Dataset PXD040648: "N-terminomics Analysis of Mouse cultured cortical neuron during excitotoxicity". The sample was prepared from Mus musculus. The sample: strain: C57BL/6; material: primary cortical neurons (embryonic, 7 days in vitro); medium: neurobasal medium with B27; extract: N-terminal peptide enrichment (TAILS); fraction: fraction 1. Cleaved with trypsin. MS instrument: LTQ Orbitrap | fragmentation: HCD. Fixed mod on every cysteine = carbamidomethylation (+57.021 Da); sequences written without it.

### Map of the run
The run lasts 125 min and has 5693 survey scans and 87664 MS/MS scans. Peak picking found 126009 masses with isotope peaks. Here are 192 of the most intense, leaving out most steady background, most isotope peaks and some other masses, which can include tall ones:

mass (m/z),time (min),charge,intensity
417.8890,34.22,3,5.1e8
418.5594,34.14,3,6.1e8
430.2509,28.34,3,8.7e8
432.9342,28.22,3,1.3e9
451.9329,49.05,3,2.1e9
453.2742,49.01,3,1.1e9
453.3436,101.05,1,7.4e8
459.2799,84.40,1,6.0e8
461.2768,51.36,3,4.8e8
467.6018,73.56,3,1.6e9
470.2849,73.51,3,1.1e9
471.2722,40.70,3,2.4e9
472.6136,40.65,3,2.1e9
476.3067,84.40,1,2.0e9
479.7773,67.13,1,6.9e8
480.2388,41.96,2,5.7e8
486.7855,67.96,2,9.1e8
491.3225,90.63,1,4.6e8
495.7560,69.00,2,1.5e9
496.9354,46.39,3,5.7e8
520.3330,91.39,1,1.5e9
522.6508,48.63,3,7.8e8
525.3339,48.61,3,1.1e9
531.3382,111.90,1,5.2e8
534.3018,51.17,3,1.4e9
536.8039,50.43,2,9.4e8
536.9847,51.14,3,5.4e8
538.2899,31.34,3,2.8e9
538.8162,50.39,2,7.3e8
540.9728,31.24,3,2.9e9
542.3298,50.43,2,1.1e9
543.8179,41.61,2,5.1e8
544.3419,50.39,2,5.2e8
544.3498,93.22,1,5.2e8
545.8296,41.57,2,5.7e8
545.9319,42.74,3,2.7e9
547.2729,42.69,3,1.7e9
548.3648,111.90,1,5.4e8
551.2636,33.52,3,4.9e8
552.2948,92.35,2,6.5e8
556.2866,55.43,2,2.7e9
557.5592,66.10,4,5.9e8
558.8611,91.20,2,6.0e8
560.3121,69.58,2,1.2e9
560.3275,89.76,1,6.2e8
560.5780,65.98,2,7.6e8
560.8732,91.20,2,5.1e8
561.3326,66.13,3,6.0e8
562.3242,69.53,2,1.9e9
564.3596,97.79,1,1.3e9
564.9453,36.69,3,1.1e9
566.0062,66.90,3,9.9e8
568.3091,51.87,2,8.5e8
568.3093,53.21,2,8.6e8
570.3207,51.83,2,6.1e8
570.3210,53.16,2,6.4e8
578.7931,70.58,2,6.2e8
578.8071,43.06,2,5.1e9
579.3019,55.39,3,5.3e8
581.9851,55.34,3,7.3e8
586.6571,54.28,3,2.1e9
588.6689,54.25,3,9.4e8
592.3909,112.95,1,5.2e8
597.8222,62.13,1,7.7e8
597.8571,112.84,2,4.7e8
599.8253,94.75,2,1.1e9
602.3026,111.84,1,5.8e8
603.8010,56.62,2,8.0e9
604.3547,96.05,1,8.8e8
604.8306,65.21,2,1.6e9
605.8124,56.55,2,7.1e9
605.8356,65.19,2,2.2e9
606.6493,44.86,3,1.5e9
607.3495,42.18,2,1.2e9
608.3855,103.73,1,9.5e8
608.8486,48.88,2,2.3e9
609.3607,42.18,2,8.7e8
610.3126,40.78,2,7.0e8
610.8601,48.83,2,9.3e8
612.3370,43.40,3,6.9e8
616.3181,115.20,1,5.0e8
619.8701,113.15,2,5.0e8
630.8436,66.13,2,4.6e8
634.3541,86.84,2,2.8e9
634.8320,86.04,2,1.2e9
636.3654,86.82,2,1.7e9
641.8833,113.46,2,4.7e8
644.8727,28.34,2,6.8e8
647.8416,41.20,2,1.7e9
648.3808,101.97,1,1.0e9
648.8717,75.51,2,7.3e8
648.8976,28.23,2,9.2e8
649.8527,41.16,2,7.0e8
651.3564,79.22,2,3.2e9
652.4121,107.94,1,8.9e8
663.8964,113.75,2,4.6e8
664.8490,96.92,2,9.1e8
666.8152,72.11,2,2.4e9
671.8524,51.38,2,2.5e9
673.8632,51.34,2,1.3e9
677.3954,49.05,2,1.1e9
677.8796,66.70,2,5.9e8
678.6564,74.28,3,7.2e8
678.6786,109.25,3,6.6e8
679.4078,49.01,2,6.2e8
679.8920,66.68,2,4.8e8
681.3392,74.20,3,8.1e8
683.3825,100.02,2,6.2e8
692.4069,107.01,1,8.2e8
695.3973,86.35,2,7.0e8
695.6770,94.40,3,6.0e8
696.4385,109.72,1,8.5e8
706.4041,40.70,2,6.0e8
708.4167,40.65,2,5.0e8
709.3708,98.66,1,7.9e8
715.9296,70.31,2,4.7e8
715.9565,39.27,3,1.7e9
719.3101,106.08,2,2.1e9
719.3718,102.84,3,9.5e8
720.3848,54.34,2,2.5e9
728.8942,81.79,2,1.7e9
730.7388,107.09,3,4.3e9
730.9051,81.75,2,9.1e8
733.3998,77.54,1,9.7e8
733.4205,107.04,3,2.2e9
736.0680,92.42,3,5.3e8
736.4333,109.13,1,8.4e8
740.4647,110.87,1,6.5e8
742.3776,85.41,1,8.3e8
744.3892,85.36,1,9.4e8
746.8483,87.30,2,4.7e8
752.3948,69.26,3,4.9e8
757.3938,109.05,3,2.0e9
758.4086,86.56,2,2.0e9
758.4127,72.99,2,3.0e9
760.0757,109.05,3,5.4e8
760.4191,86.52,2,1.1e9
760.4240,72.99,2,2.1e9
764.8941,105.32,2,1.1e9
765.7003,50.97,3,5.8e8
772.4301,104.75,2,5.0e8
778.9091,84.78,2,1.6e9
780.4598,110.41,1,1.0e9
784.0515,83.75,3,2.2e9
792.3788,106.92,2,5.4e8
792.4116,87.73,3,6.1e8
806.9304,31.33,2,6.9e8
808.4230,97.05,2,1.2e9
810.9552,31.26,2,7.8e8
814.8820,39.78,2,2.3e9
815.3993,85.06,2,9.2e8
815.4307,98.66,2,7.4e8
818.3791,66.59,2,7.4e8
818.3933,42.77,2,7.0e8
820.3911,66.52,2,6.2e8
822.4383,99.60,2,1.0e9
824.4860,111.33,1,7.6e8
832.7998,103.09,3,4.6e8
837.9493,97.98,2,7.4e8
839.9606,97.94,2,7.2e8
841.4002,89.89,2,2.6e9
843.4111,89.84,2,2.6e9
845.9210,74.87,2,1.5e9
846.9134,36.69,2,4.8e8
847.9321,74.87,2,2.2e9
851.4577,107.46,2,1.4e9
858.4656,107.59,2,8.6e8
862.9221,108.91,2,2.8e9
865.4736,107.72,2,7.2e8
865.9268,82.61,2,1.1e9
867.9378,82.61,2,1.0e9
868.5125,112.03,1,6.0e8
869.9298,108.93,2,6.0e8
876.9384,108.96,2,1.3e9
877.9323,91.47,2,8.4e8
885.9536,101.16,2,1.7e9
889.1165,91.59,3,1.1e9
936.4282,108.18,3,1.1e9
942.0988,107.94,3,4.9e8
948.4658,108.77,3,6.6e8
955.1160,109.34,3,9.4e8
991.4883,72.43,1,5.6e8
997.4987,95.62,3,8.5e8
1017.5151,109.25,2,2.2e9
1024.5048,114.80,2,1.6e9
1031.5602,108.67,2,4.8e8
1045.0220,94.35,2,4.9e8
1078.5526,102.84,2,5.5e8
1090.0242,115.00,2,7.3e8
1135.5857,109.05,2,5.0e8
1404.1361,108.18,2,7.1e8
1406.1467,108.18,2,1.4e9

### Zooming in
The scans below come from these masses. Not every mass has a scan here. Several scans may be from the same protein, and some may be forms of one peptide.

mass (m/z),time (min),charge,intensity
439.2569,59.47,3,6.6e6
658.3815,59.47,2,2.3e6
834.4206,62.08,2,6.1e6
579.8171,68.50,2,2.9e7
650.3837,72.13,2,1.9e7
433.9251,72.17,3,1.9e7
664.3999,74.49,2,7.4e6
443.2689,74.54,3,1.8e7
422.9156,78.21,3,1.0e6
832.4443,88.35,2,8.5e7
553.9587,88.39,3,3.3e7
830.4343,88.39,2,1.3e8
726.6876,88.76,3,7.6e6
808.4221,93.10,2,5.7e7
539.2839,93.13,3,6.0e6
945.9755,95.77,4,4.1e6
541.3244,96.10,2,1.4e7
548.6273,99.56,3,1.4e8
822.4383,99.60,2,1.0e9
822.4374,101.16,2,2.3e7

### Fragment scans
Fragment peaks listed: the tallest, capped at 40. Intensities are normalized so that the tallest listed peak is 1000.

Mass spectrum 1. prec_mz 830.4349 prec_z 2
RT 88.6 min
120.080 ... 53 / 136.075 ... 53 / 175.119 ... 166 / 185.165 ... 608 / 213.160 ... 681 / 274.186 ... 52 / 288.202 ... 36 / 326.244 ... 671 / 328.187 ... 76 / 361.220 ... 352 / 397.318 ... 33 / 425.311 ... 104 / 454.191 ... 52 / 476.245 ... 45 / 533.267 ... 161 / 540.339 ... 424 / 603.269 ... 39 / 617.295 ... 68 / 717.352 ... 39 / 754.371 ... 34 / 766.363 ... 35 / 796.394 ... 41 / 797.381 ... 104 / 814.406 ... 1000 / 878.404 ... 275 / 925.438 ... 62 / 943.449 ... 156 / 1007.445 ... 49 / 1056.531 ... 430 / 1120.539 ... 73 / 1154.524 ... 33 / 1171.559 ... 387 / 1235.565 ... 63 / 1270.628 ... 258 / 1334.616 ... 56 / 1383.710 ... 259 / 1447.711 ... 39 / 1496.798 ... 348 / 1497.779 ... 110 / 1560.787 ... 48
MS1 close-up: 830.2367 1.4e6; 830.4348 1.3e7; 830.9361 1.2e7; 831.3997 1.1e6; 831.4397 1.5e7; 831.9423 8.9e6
Ranking:
* [+28.0313]-AILVDLEPGTM[+15.9949]DSVR [90%]
Protein: Tubulin beta-2A chain (Tubb2a, Q7TMM9) (or a close relative)
Peaks accounted for: 814.406 is y8-CH4SO | 213.160 is b2 | 326.244 is b3 | 185.165 is a2 | 1056.531 is y10-CH4SO | 540.339 is b5 | 1171.559 is y11-CH4SO | 361.220 is y3 | 1496.798 is y14-CH4SO | 878.404 is y8 | 1383.710 is y13-CH4SO | 1270.628 is y12-CH4SO | 175.119 is y1 | 943.449 is y9-CH4SO | 425.311 is b4 | 328.187 is internal LVD | 1120.539 is y10 | 1235.565 is y11 | 1334.616 is y12 | 274.186 is y2 | 1007.445 is y9 | 1560.787 is y14 | 476.245 is y4 | 717.352 is y7-CH4SO | 1447.711 is y13 | 397.318 is a4

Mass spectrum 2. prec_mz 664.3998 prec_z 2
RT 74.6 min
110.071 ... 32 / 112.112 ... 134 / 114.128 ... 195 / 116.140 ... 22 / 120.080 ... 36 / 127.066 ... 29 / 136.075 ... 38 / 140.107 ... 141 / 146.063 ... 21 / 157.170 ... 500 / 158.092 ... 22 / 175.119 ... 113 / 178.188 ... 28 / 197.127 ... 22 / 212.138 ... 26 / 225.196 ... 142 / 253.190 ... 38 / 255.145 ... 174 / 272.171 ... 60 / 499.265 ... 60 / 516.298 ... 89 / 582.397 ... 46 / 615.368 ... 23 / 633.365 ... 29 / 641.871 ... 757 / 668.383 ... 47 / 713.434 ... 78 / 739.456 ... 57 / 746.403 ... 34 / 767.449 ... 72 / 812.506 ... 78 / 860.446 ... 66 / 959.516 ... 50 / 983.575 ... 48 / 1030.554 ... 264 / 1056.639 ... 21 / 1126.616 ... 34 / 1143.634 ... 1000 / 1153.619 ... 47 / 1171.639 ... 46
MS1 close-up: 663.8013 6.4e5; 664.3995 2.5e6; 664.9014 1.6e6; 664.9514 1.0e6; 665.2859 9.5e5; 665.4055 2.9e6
Ranking:
* [+28.0313]-K[+28.0313]LAVNMVPFPR [90%]
Protein: Tubulin beta-2A chain (Tubb2a, Q7TMM9) (or a close relative)
Peaks accounted for: 1143.634 is y10 | 157.170 is a1 | 1030.554 is y9 | 255.145 is y2-NH3 | 175.119 is y1 | 516.298 is y4 | 812.506 is b7 | 713.434 is b6 | 860.446 is y7 | 499.265 is y4-NH3 | 272.171 is y2 | 959.516 is y8 | 582.397 is b5 | 120.080 is imm F | 1126.616 is y10-NH3 | 746.403 is y6 | 615.368 is y5 | 197.127 is internal VP | 158.092 is y1-NH3 | 1056.639 is b9

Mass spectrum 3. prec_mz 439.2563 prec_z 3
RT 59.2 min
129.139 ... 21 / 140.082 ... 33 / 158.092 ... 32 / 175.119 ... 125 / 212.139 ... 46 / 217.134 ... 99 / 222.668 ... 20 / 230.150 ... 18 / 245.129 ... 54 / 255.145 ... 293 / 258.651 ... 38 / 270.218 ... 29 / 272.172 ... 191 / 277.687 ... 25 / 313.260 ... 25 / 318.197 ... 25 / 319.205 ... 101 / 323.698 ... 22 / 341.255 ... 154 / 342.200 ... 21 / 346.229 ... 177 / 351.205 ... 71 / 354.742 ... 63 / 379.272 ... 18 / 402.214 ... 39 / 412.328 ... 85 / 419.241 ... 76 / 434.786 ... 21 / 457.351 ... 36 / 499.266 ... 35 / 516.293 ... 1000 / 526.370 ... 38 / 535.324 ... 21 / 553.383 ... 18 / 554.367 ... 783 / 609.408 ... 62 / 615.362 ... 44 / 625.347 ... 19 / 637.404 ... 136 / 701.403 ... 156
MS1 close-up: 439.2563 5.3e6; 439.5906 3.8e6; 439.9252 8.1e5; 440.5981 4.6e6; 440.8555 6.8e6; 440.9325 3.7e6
Compared with scan 2, the neutral mass is about 12.04 Da lighter. Shared peaks include scan 2's y1, y2, y4 and y5. Shifted by that mass: that scan's b6 to 701.403.
Ranking:
* K[+28.0313]LAVNM[+15.9949]VPFPR [65%]
* [+28.0313]-KLAVNM[+15.9949]VPFPR [25%]
These differ only in where the modification sits.
Protein: Tubulin beta-2A chain (Tubb2a, Q7TMM9) (or a close relative)
Peaks accounted for (best match): 516.293 is y4 | 554.367 is b5 | 255.145 is y2-NH3 | 272.172 is y2 | 701.403 is b6 | 341.255 is b3 | 637.404 is b6-CH4SO | 175.119 is y1 | 217.134 is internal PF-CO | 419.241 is y3 | 351.205 is b6²⁺ | 245.129 is internal PF | 615.362 is y5 | 402.214 is y3-NH3 | 258.651 is y4²⁺ | 526.370 is a5 | 499.266 is y4-NH3 | 158.092 is y1-NH3 | 270.218 is b2 | 313.260 is a3 | 277.687 is b5²⁺ | 342.200 is b6-H2O²⁺ | 129.139 is a1

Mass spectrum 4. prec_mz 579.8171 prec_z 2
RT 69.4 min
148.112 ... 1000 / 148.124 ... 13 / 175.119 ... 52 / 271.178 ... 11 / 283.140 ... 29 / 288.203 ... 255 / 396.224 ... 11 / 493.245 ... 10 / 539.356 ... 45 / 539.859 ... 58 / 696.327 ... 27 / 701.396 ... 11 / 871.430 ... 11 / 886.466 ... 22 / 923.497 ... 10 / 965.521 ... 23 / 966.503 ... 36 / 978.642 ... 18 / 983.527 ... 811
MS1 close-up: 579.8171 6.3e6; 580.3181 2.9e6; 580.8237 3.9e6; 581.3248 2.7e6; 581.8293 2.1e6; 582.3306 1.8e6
Ranking:
* [+28.0313]-FPGQLNADLR [90%]
Protein: Tubulin beta-2A chain (Tubb2a, Q7TMM9) (or a close relative)
Peaks accounted for: 148.112 is a1 | 983.527 is y9 | 288.203 is y2 | 175.119 is y1 | 966.503 is b9-H2O | 283.140 is internal PGQ | 965.521 is y9-H2O | 886.466 is y8 | 396.224 is internal PGQL | 701.396 is y6 | 871.430 is b8 | 271.178 is y2-NH3

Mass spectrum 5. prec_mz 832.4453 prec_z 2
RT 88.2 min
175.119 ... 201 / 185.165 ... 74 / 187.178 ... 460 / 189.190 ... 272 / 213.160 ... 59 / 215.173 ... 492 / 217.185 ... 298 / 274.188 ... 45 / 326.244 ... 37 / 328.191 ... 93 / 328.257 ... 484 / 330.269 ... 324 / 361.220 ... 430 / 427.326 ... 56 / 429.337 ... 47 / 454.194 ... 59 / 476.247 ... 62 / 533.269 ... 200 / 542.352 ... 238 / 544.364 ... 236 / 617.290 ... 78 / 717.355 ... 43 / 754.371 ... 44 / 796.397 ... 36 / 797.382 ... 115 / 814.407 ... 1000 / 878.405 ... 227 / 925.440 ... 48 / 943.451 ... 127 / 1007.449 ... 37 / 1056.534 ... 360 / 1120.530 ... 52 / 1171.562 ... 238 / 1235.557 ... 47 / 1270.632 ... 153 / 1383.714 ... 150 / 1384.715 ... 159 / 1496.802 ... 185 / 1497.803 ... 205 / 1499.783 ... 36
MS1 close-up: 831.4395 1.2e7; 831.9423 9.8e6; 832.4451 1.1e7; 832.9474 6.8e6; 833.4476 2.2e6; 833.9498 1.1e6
Relative to scan 1, the neutral mass is about 4.02 Da heavier. Shared peaks include that scan's y1, y2, y3, y4, y8, y9, y10 and y11. Shifted by that mass: that scan's b2 to 217.185, b3 to 330.269, b4 to 429.337, b5 to 544.364.
Ranking:
* [+32.0564]-AILVDLEPGTM[+15.9949]DSVR [90%]
Protein: Tubulin beta-2A chain (Tubb2a, Q7TMM9) (or a close relative)
Peaks accounted for: 814.407 is y8-CH4SO | 361.220 is y3 | 1056.534 is y10-CH4SO | 330.269 is b3 | 217.185 is b2 | 189.190 is a2 | 1171.562 is y11-CH4SO | 544.364 is b5 | 878.405 is y8 | 1497.803 is y14-CH4SO M+1 | 175.119 is y1 | 1496.802 is y14-CH4SO | 1384.715 is y13-CH4SO M+1 | 1270.632 is y12-CH4SO | 1383.714 is y13-CH4SO | 943.451 is y9-CH4SO | 476.247 is y4 | 1120.530 is y10 | 429.337 is b4 | 1235.557 is y11 | 274.188 is y2 | 717.355 is y7-CH4SO | 326.244 is internal ILV | 1007.449 is y9

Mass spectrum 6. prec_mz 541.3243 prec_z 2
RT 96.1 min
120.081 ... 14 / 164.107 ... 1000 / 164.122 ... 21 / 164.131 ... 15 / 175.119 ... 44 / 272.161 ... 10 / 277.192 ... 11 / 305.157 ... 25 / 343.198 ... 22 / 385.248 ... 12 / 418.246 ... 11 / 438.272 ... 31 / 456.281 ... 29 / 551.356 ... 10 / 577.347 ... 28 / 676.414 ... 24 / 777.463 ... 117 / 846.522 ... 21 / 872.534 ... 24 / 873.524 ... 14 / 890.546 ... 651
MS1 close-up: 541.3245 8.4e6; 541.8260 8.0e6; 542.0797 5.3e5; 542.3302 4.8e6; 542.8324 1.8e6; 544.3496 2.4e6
Ranking:
* [+28.0313]-YLTVAAIFR [90%]
Protein: Tubulin beta-2A chain (Tubb2a, Q7TMM9) (or a close relative)
Peaks accounted for: 164.107 is a1 | 890.546 is y8 | 777.463 is y7 | 175.119 is y1 | 577.347 is y5 | 305.157 is y2-NH3 | 676.414 is y6 | 872.534 is y8-H2O | 343.198 is internal TVAA | 120.081 is imm F | 873.524 is y8-NH3 | 385.248 is internal LTVA | 418.246 is y3-NH3 | 277.192 is a2 | 272.161 is internal TVA

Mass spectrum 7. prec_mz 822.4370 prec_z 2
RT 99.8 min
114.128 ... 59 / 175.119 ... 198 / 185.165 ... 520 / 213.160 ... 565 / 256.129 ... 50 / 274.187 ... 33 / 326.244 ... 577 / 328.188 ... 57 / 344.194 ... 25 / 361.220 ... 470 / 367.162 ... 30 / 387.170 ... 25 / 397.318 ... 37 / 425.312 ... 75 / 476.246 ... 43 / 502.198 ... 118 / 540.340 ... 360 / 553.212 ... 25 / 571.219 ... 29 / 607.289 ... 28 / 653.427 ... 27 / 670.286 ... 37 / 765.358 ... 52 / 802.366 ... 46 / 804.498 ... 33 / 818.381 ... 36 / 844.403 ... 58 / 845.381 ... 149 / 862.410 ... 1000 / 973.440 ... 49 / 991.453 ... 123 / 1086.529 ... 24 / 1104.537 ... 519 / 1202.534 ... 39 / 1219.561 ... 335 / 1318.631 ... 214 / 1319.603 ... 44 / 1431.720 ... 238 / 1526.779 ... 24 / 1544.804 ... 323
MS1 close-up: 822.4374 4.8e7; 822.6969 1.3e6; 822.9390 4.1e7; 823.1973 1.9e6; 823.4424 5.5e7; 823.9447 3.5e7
Relative to scan 1, the neutral mass is about 16.00 Da lighter. The peaks in common include that scan's b2, b3, b4, b5, y1, y2, y3 and y4. Shifted by that mass: scan 1's y8 to 862.410, y9 to 991.453, y10 to 1104.537, y11 to 1219.561, y12 to 1318.631.
Ranking:
* [+28.0313]-AILVDLEPGTMDSVR [90%]
Protein: Tubulin beta-2A chain (Tubb2a, Q7TMM9) (or a close relative)
Peaks accounted for: 862.410 is y8 | 326.244 is b3 | 213.160 is b2 | 185.165 is a2 | 1104.537 is y10 | 361.220 is y3 | 540.340 is b5 | 1219.561 is y11 | 1544.804 is y14 | 1431.720 is y13 | 1318.631 is y12 | 175.119 is y1 | 845.381 is y8-NH3 | 991.453 is y9 | 502.198 is internal PGTMD | 425.312 is b4 | 844.403 is y8-H2O | 328.188 is internal LVD | 765.358 is y7 | 256.129 is internal PGT | 973.440 is y9-H2O | 476.246 is y4 | 1202.534 is y11-NH3 | 397.318 is a4 | 274.187 is y2 | 607.289 is y5 | 653.427 is b6 | 387.170 is internal PGTM | 344.194 is y3-NH3 | 1086.529 is y10-H2O | 1526.779 is y14-H2O

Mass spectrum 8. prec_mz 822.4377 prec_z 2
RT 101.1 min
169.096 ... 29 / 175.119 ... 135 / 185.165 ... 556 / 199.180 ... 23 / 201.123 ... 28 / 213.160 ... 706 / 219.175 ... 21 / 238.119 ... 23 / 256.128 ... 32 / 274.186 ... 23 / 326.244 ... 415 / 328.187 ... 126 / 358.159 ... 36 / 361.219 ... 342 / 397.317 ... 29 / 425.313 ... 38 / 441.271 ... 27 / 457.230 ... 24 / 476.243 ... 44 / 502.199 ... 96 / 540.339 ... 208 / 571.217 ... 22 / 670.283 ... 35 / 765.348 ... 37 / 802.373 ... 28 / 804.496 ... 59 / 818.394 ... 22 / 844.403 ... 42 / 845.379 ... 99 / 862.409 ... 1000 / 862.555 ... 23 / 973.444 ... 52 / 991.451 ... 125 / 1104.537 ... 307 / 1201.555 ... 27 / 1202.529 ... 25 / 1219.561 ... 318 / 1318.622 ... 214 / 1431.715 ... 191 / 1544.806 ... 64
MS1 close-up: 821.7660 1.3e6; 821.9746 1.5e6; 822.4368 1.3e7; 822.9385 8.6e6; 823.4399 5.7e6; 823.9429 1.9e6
The same precursor as scan 7. Shared peaks include scan 7's y7, y8, y9, y10, y11, y12, y13 and y14.
Ranking:
* [+28.0313]-AILVDLEPGTMDSVR [90%]
Protein: Tubulin beta-2A chain (Tubb2a, Q7TMM9) (or a close relative)
Peaks accounted for: 862.409 is y8 | 213.160 is b2 | 185.165 is a2 | 326.244 is b3 | 361.219 is y3 | 1219.561 is y11 | 1104.537 is y10 | 1318.622 is y12 | 540.339 is b5 | 1431.715 is y13 | 175.119 is y1 | 328.187 is internal LVD | 991.451 is y9 | 845.379 is y8-NH3 | 502.199 is internal PGTMD | 1544.806 is y14 | 973.444 is y9-H2O | 476.243 is y4 | 844.403 is y8-H2O | 425.313 is b4 | 765.348 is y7 | 358.159 is internal DLE | 256.128 is internal PGT | 397.317 is a4 | 1201.555 is y11-H2O | 441.271 is internal ILVD | 1202.529 is y11-NH3 | 457.230 is internal VDLE | 238.119 is internal PGT-H2O | 274.186 is y2

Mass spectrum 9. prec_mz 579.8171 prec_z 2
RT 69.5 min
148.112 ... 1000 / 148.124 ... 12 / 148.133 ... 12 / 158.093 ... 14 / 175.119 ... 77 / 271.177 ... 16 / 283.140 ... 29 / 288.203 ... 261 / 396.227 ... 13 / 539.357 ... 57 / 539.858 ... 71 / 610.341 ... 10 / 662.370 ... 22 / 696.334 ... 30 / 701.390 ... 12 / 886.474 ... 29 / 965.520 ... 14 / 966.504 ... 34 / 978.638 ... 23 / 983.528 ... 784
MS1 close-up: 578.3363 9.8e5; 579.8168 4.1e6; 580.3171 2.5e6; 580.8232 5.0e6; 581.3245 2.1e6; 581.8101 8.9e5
Same precursor as scan 4 and at about the same time. Recurring here: scan 4's y1, y2, y6, y8 and y9.
Ranking:
* [+28.0313]-FPGQLNADLR [90%]
Protein: Tubulin beta-2A chain (Tubb2a, Q7TMM9) (or a close relative)
Peaks accounted for: 148.112 is a1 | 983.528 is y9 | 288.203 is y2 | 175.119 is y1 | 966.504 is b9-H2O | 886.474 is y8 | 283.140 is internal PGQ | 271.177 is y2-NH3 | 965.520 is y9-H2O | 158.093 is y1-NH3 | 396.227 is internal PGQL | 701.390 is y6

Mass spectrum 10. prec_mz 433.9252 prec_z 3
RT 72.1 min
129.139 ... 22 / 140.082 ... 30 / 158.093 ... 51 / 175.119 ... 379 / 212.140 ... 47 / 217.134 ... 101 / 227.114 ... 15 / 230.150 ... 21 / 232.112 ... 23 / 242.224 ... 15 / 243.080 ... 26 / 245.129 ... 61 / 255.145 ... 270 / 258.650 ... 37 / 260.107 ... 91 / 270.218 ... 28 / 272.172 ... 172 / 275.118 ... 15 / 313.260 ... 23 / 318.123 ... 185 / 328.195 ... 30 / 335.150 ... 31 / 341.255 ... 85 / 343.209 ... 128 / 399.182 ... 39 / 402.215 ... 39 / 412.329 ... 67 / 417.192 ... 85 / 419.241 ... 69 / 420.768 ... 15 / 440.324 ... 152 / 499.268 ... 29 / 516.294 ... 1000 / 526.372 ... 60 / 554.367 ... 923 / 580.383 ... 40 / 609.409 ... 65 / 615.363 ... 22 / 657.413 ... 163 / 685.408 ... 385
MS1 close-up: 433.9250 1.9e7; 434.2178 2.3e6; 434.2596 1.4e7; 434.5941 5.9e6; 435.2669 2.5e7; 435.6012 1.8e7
Compared with scan 2, the neutral mass is about 28.03 Da lighter. Recurring here: that scan's y1, y2, y4 and y5. Moved by the same mass: that scan's b5 to 554.367, b6 to 685.408.
Ranking:
* K[+28.0313]LAVNMVPFPR [85%]
Protein: Tubulin beta-2A chain (Tubb2a, Q7TMM9) (or a close relative)
Peaks accounted for: 516.294 is y4 | 554.367 is b5 | 685.408 is b6 | 175.119 is y1 | 255.145 is y2-NH3 | 272.172 is y2 | 657.413 is a6 | 440.324 is b4 | 343.209 is b6²⁺ | 217.134 is internal PF-CO | 341.255 is b3 | 419.241 is y3 | 412.329 is a4 | 245.129 is internal PF | 526.372 is a5 | 158.093 is y1-NH3 | 402.215 is y3-NH3 | 258.650 is y4²⁺ | 499.268 is y4-NH3 | 270.218 is b2 | 313.260 is a3 | 129.139 is a1 | 615.363 is y5 | 242.224 is a2

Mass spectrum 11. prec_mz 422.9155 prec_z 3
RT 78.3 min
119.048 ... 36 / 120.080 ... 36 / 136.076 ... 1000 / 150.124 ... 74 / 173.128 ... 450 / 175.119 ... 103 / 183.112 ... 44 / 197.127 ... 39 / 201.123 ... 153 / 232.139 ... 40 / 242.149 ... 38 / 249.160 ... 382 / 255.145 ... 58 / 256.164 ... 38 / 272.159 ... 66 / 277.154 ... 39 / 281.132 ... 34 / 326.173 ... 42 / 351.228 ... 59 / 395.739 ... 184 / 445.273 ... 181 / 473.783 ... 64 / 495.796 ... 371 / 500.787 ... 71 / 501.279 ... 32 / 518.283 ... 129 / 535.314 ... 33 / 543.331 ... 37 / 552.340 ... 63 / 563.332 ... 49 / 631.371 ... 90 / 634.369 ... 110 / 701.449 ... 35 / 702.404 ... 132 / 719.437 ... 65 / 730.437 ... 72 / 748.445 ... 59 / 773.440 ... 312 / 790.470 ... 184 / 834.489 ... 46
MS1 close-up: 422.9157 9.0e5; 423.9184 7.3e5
Ranking:
* YLTVAAIFRGR [99%]
Protein: Tubulin beta-2A chain (Tubb2a, Q7TMM9) (or a close relative)
Peaks accounted for: 136.076 is imm Y | 173.128 is internal TV-CO | 249.160 is a2 | 495.796 is y9²⁺ | 773.440 is y7-NH3 | 790.470 is y7 | 395.739 is y7²⁺ | 445.273 is y8²⁺ | 201.123 is internal TV | 702.404 is y6-NH3 | 518.283 is y4-NH3 | 175.119 is y1 | 631.371 is y5-NH3 | 272.159 is internal TVA | 719.437 is y6 | 552.340 is y10²⁺ | 183.112 is internal TV-H2O | 232.139 is y2 | 277.154 is b2 | 242.149 is internal VAA | 256.164 is internal AAI | 543.331 is y10-H2O²⁺ | 120.080 is imm F | 535.314 is y4

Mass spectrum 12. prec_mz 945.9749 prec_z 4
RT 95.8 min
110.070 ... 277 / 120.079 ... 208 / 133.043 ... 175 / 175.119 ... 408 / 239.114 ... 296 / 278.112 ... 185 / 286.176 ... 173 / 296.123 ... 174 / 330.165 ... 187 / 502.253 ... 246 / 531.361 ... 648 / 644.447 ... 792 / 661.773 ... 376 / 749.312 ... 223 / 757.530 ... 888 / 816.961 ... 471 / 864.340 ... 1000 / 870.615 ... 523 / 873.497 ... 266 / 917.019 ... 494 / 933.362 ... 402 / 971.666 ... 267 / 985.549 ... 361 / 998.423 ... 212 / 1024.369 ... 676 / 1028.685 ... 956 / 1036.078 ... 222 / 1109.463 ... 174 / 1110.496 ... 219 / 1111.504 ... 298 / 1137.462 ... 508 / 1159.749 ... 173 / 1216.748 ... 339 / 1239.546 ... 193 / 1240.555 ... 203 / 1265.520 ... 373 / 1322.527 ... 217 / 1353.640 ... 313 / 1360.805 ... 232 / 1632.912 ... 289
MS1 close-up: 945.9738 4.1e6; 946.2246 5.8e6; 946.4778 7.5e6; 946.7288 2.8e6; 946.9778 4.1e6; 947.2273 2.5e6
Ranking:
* K[+28.0313]ESESCDCLQGFQLTHSLGGGTGSGMGTLLISK[+28.0313]IR [85%]
Protein: Tubulin beta-2A chain (Tubb2a, Q7TMM9) (or a close relative)
Peaks accounted for: 864.340 is b7 | 1028.685 is y9 | 757.530 is y6 | 644.447 is y5 | 1024.369 is b8 | 531.361 is y4 | 870.615 is y7 | 1137.462 is b9 | 917.019 is y19²⁺ | 816.961 is y17²⁺ | 175.119 is y1 | 661.773 is b11²⁺ | 1265.520 is b10 | 985.549 is y20²⁺ | 1216.748 is y11 | 239.114 is internal TH | 1632.912 is y17 | 110.070 is imm H | 971.666 is y8 | 873.497 is y18²⁺ | 502.253 is b4 | 1360.805 is y13 | 749.312 is b6 | 1036.078 is y21²⁺ | 1322.527 is b11 | 120.079 is imm F | 1239.546 is b23²⁺ | 133.043 is imm C(cam) | 1109.463 is a9 | 286.176 is b2

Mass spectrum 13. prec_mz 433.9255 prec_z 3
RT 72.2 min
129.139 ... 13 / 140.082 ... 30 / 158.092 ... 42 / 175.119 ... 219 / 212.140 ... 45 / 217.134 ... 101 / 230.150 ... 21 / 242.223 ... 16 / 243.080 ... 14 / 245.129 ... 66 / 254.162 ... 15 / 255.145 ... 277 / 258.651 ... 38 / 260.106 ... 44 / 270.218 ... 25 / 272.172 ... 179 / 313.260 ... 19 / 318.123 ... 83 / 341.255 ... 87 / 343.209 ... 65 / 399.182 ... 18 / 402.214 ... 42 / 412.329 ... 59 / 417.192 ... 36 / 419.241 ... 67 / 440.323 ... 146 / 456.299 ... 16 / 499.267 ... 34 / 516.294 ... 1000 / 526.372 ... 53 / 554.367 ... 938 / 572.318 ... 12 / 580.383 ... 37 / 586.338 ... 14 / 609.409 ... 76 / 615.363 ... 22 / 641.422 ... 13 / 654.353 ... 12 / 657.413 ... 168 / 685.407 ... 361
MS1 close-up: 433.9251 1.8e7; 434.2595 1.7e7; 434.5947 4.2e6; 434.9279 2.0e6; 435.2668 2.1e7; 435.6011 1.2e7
Same precursor as scan 10 and at about the same time. Recurring here: that scan's b6, b6²⁺, y1, y2, y3, y4, y4²⁺ and y5.
Ranking:
* K[+28.0313]LAVNMVPFPR [80%]
Protein: Tubulin beta-2A chain (Tubb2a, Q7TMM9) (or a close relative), if the peptide is right
Peaks accounted for: 516.294 is y4 | 554.367 is b5 | 685.407 is b6 | 255.145 is y2-NH3 | 175.119 is y1 | 272.172 is y2 | 657.413 is a6 | 440.323 is b4 | 217.134 is internal PF-CO | 341.255 is b3 | 419.241 is y3 | 245.129 is internal PF | 343.209 is b6²⁺ | 412.329 is a4 | 526.372 is a5 | 158.092 is y1-NH3 | 402.214 is y3-NH3 | 258.651 is y4²⁺ | 499.267 is y4-NH3 | 270.218 is b2 | 615.363 is y5 | 313.260 is a3 | 242.223 is a2 | 254.162 is y2-H2O | 129.139 is a1 | 572.318 is y10²⁺

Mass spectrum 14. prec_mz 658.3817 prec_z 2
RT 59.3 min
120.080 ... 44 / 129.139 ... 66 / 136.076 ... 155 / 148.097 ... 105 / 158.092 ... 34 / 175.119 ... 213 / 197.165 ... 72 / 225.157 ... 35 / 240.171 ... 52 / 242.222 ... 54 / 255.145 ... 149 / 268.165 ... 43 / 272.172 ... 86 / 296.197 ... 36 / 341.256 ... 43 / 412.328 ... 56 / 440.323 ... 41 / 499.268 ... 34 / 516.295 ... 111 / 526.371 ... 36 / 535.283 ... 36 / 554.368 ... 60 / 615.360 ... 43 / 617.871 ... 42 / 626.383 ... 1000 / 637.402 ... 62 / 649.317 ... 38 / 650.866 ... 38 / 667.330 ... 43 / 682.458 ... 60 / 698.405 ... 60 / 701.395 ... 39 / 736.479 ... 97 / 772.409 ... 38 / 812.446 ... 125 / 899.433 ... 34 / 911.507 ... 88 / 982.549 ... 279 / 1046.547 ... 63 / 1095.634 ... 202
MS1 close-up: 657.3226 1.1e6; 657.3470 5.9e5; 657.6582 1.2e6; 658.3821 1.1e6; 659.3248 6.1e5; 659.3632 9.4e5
Compared with scan 2, this peptide measures about 12.04 Da lighter. Recurring here: that scan's y1, y2, y4 and y5. Moved by the same mass: that scan's b6 to 701.395.
Ranking:
* [+28.0313]-KLAVNM[+15.9949]VPFPR [80%]
* K[+28.0313]LAVNM[+15.9949]VPFPR [10%]
These differ only in where the modification sits.
Protein: Tubulin beta-2A chain (Tubb2a, Q7TMM9) (or a close relative)
Peaks accounted for (best match): 626.383 is prec-CH4SO²⁺ | 982.549 is y9-CH4SO | 175.119 is y1 | 1095.634 is y10-CH4SO | 255.145 is y2-NH3 | 812.446 is y7-CH4SO | 516.295 is y4 | 911.507 is y8-CH4SO | 272.172 is y2 | 129.139 is a1 | 1046.547 is y9 | 637.402 is b6-CH4SO | 554.368 is b5 | 412.328 is a4 | 242.222 is a2 | 120.080 is imm F | 341.256 is b3 | 615.360 is y5 | 440.323 is b4 | 701.395 is b6 | 526.371 is a5 | 158.092 is y1-NH3 | 499.268 is y4-NH3

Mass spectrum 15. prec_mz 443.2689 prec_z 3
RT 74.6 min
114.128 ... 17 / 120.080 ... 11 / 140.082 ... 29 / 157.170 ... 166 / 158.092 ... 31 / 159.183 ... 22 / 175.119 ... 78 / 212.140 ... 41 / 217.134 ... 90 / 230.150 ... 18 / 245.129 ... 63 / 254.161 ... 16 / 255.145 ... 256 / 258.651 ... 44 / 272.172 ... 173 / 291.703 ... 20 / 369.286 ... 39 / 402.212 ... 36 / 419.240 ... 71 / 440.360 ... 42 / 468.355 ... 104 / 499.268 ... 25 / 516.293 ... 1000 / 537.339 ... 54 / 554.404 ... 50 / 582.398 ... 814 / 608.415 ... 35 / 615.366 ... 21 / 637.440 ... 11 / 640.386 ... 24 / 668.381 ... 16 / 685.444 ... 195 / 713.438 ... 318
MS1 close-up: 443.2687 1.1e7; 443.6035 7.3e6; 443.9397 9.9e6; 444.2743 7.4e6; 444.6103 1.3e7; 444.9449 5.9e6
The same neutral mass as scan 2, at another charge and at about the same time. Shared peaks include scan 2's b5, b6, y1, y2, y4 and y5.
Ranking:
* [+28.0313]-K[+28.0313]LAVNMVPFPR [90%]
Protein: Tubulin beta-2A chain (Tubb2a, Q7TMM9) (or a close relative)
Peaks accounted for: 516.293 is y4 | 582.398 is b5 | 713.438 is b6 | 255.145 is y2-NH3 | 685.444 is a6 | 272.172 is y2 | 157.170 is a1 | 468.355 is b4 | 217.134 is internal PF-CO | 175.119 is y1 | 419.240 is y3 | 245.129 is internal PF | 554.404 is a5 | 258.651 is y4²⁺ | 440.360 is a4 | 369.286 is b3 | 402.212 is y3-NH3 | 158.092 is y1-NH3 | 499.268 is y4-NH3 | 615.366 is y5 | 291.703 is b5²⁺ | 254.161 is y2-H2O | 120.080 is imm F

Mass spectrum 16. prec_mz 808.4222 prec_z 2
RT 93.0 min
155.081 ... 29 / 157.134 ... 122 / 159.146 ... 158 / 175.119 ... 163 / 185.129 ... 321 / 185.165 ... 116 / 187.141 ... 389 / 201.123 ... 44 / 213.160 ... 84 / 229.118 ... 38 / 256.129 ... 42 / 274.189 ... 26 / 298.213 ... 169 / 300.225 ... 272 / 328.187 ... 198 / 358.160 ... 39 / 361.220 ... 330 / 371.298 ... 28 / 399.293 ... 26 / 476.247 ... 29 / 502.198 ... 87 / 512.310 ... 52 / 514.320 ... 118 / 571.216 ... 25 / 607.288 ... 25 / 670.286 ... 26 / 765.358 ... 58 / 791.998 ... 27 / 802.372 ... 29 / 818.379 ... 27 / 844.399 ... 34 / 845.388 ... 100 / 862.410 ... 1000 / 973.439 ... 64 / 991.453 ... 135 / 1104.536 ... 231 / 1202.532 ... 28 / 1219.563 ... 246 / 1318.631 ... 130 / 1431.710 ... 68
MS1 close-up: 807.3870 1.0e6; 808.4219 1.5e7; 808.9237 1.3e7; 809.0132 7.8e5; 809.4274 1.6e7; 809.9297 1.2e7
Compared with scan 7, the neutral mass is about 28.03 Da lighter. The peaks in common include that scan's y5, y7, y8, y9, y10, y11, y12 and y13. Shifted by that mass: scan 7's b2 to 185.129, b3 to 298.213, b5 to 512.310.
Ranking:
* AILVDLEPGTMDSVR [99%]
Protein: Tubulin beta-2A chain (Tubb2a, Q7TMM9) (or a close relative)
Peaks accounted for: 862.410 is y8 | 361.220 is y3 | 185.129 is b2 | 1219.563 is y11 | 1104.536 is y10 | 328.187 is internal LVD | 298.213 is b3 | 175.119 is y1 | 991.453 is y9 | 1318.631 is y12 | 157.134 is a2 | 185.165 is internal LV-CO | 845.388 is y8-NH3 | 502.198 is internal PGTMD | 213.160 is internal LV | 1431.710 is y13 | 973.439 is y9-H2O | 765.358 is y7 | 512.310 is b5 | 201.123 is internal DL-CO | 256.129 is internal PGT | 358.160 is internal DLE | 229.118 is internal DL | 844.399 is y8-H2O | 155.081 is internal PG | 476.247 is y4 | 1202.532 is y11-NH3 | 274.189 is y2 | 607.288 is y5

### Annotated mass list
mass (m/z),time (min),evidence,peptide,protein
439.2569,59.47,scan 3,K[+28.0313]LAVNM[+15.9949]VPFPR (site uncertain),Tubb2a (or a close relative)
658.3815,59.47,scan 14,[+28.0313]-KLAVNM[+15.9949]VPFPR (site uncertain),Tubb2a (or a close relative)
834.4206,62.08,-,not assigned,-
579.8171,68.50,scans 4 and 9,[+28.0313]-FPGQLNADLR,Tubb2a (or a close relative)
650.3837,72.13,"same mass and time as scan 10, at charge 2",K[+28.0313]LAVNMVPFPR,Tubb2a (or a close relative)
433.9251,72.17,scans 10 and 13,K[+28.0313]LAVNMVPFPR,Tubb2a (or a close relative)
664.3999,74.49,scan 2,[+28.0313]-K[+28.0313]LAVNMVPFPR,Tubb2a (or a close relative)
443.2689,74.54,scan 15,[+28.0313]-K[+28.0313]LAVNMVPFPR,Tubb2a (or a close relative)
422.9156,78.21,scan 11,YLTVAAIFRGR,Tubb2a (or a close relative)
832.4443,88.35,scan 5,[+32.0564]-AILVDLEPGTM[+15.9949]DSVR,Tubb2a (or a close relative)
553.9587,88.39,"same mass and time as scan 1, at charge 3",[+28.0313]-AILVDLEPGTM[+15.9949]DSVR,Tubb2a (or a close relative)
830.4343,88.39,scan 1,[+28.0313]-AILVDLEPGTM[+15.9949]DSVR,Tubb2a (or a close relative)
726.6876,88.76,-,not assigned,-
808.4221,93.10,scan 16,AILVDLEPGTMDSVR,Tubb2a (or a close relative)
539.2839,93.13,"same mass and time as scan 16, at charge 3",AILVDLEPGTMDSVR,Tubb2a (or a close relative)
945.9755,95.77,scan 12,K[+28.0313]ESESCDCLQGFQLTHSLGGGTGSGMGTLLISK[+28.0313]IR,Tubb2a (or a close relative)
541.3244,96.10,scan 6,[+28.0313]-YLTVAAIFR,Tubb2a (or a close relative)
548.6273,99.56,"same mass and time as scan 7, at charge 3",[+28.0313]-AILVDLEPGTMDSVR,Tubb2a (or a close relative)
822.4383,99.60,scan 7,[+28.0313]-AILVDLEPGTMDSVR,Tubb2a (or a close relative)
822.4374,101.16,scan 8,[+28.0313]-AILVDLEPGTMDSVR,Tubb2a (or a close relative)

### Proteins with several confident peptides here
- Scans 1, 2, 3, 4, 5, 6, 7, 8, 9, 10, 11, 12, 14, 15 and 16: 6 peptides of Tubulin beta-2A chain (Tubb2a, Q7TMM9). These scans cover residues 63-77, 122-156, 242-262 and 310-320 of its 445 residues. Each could also come from a close relative. Scan 13 may belong here too.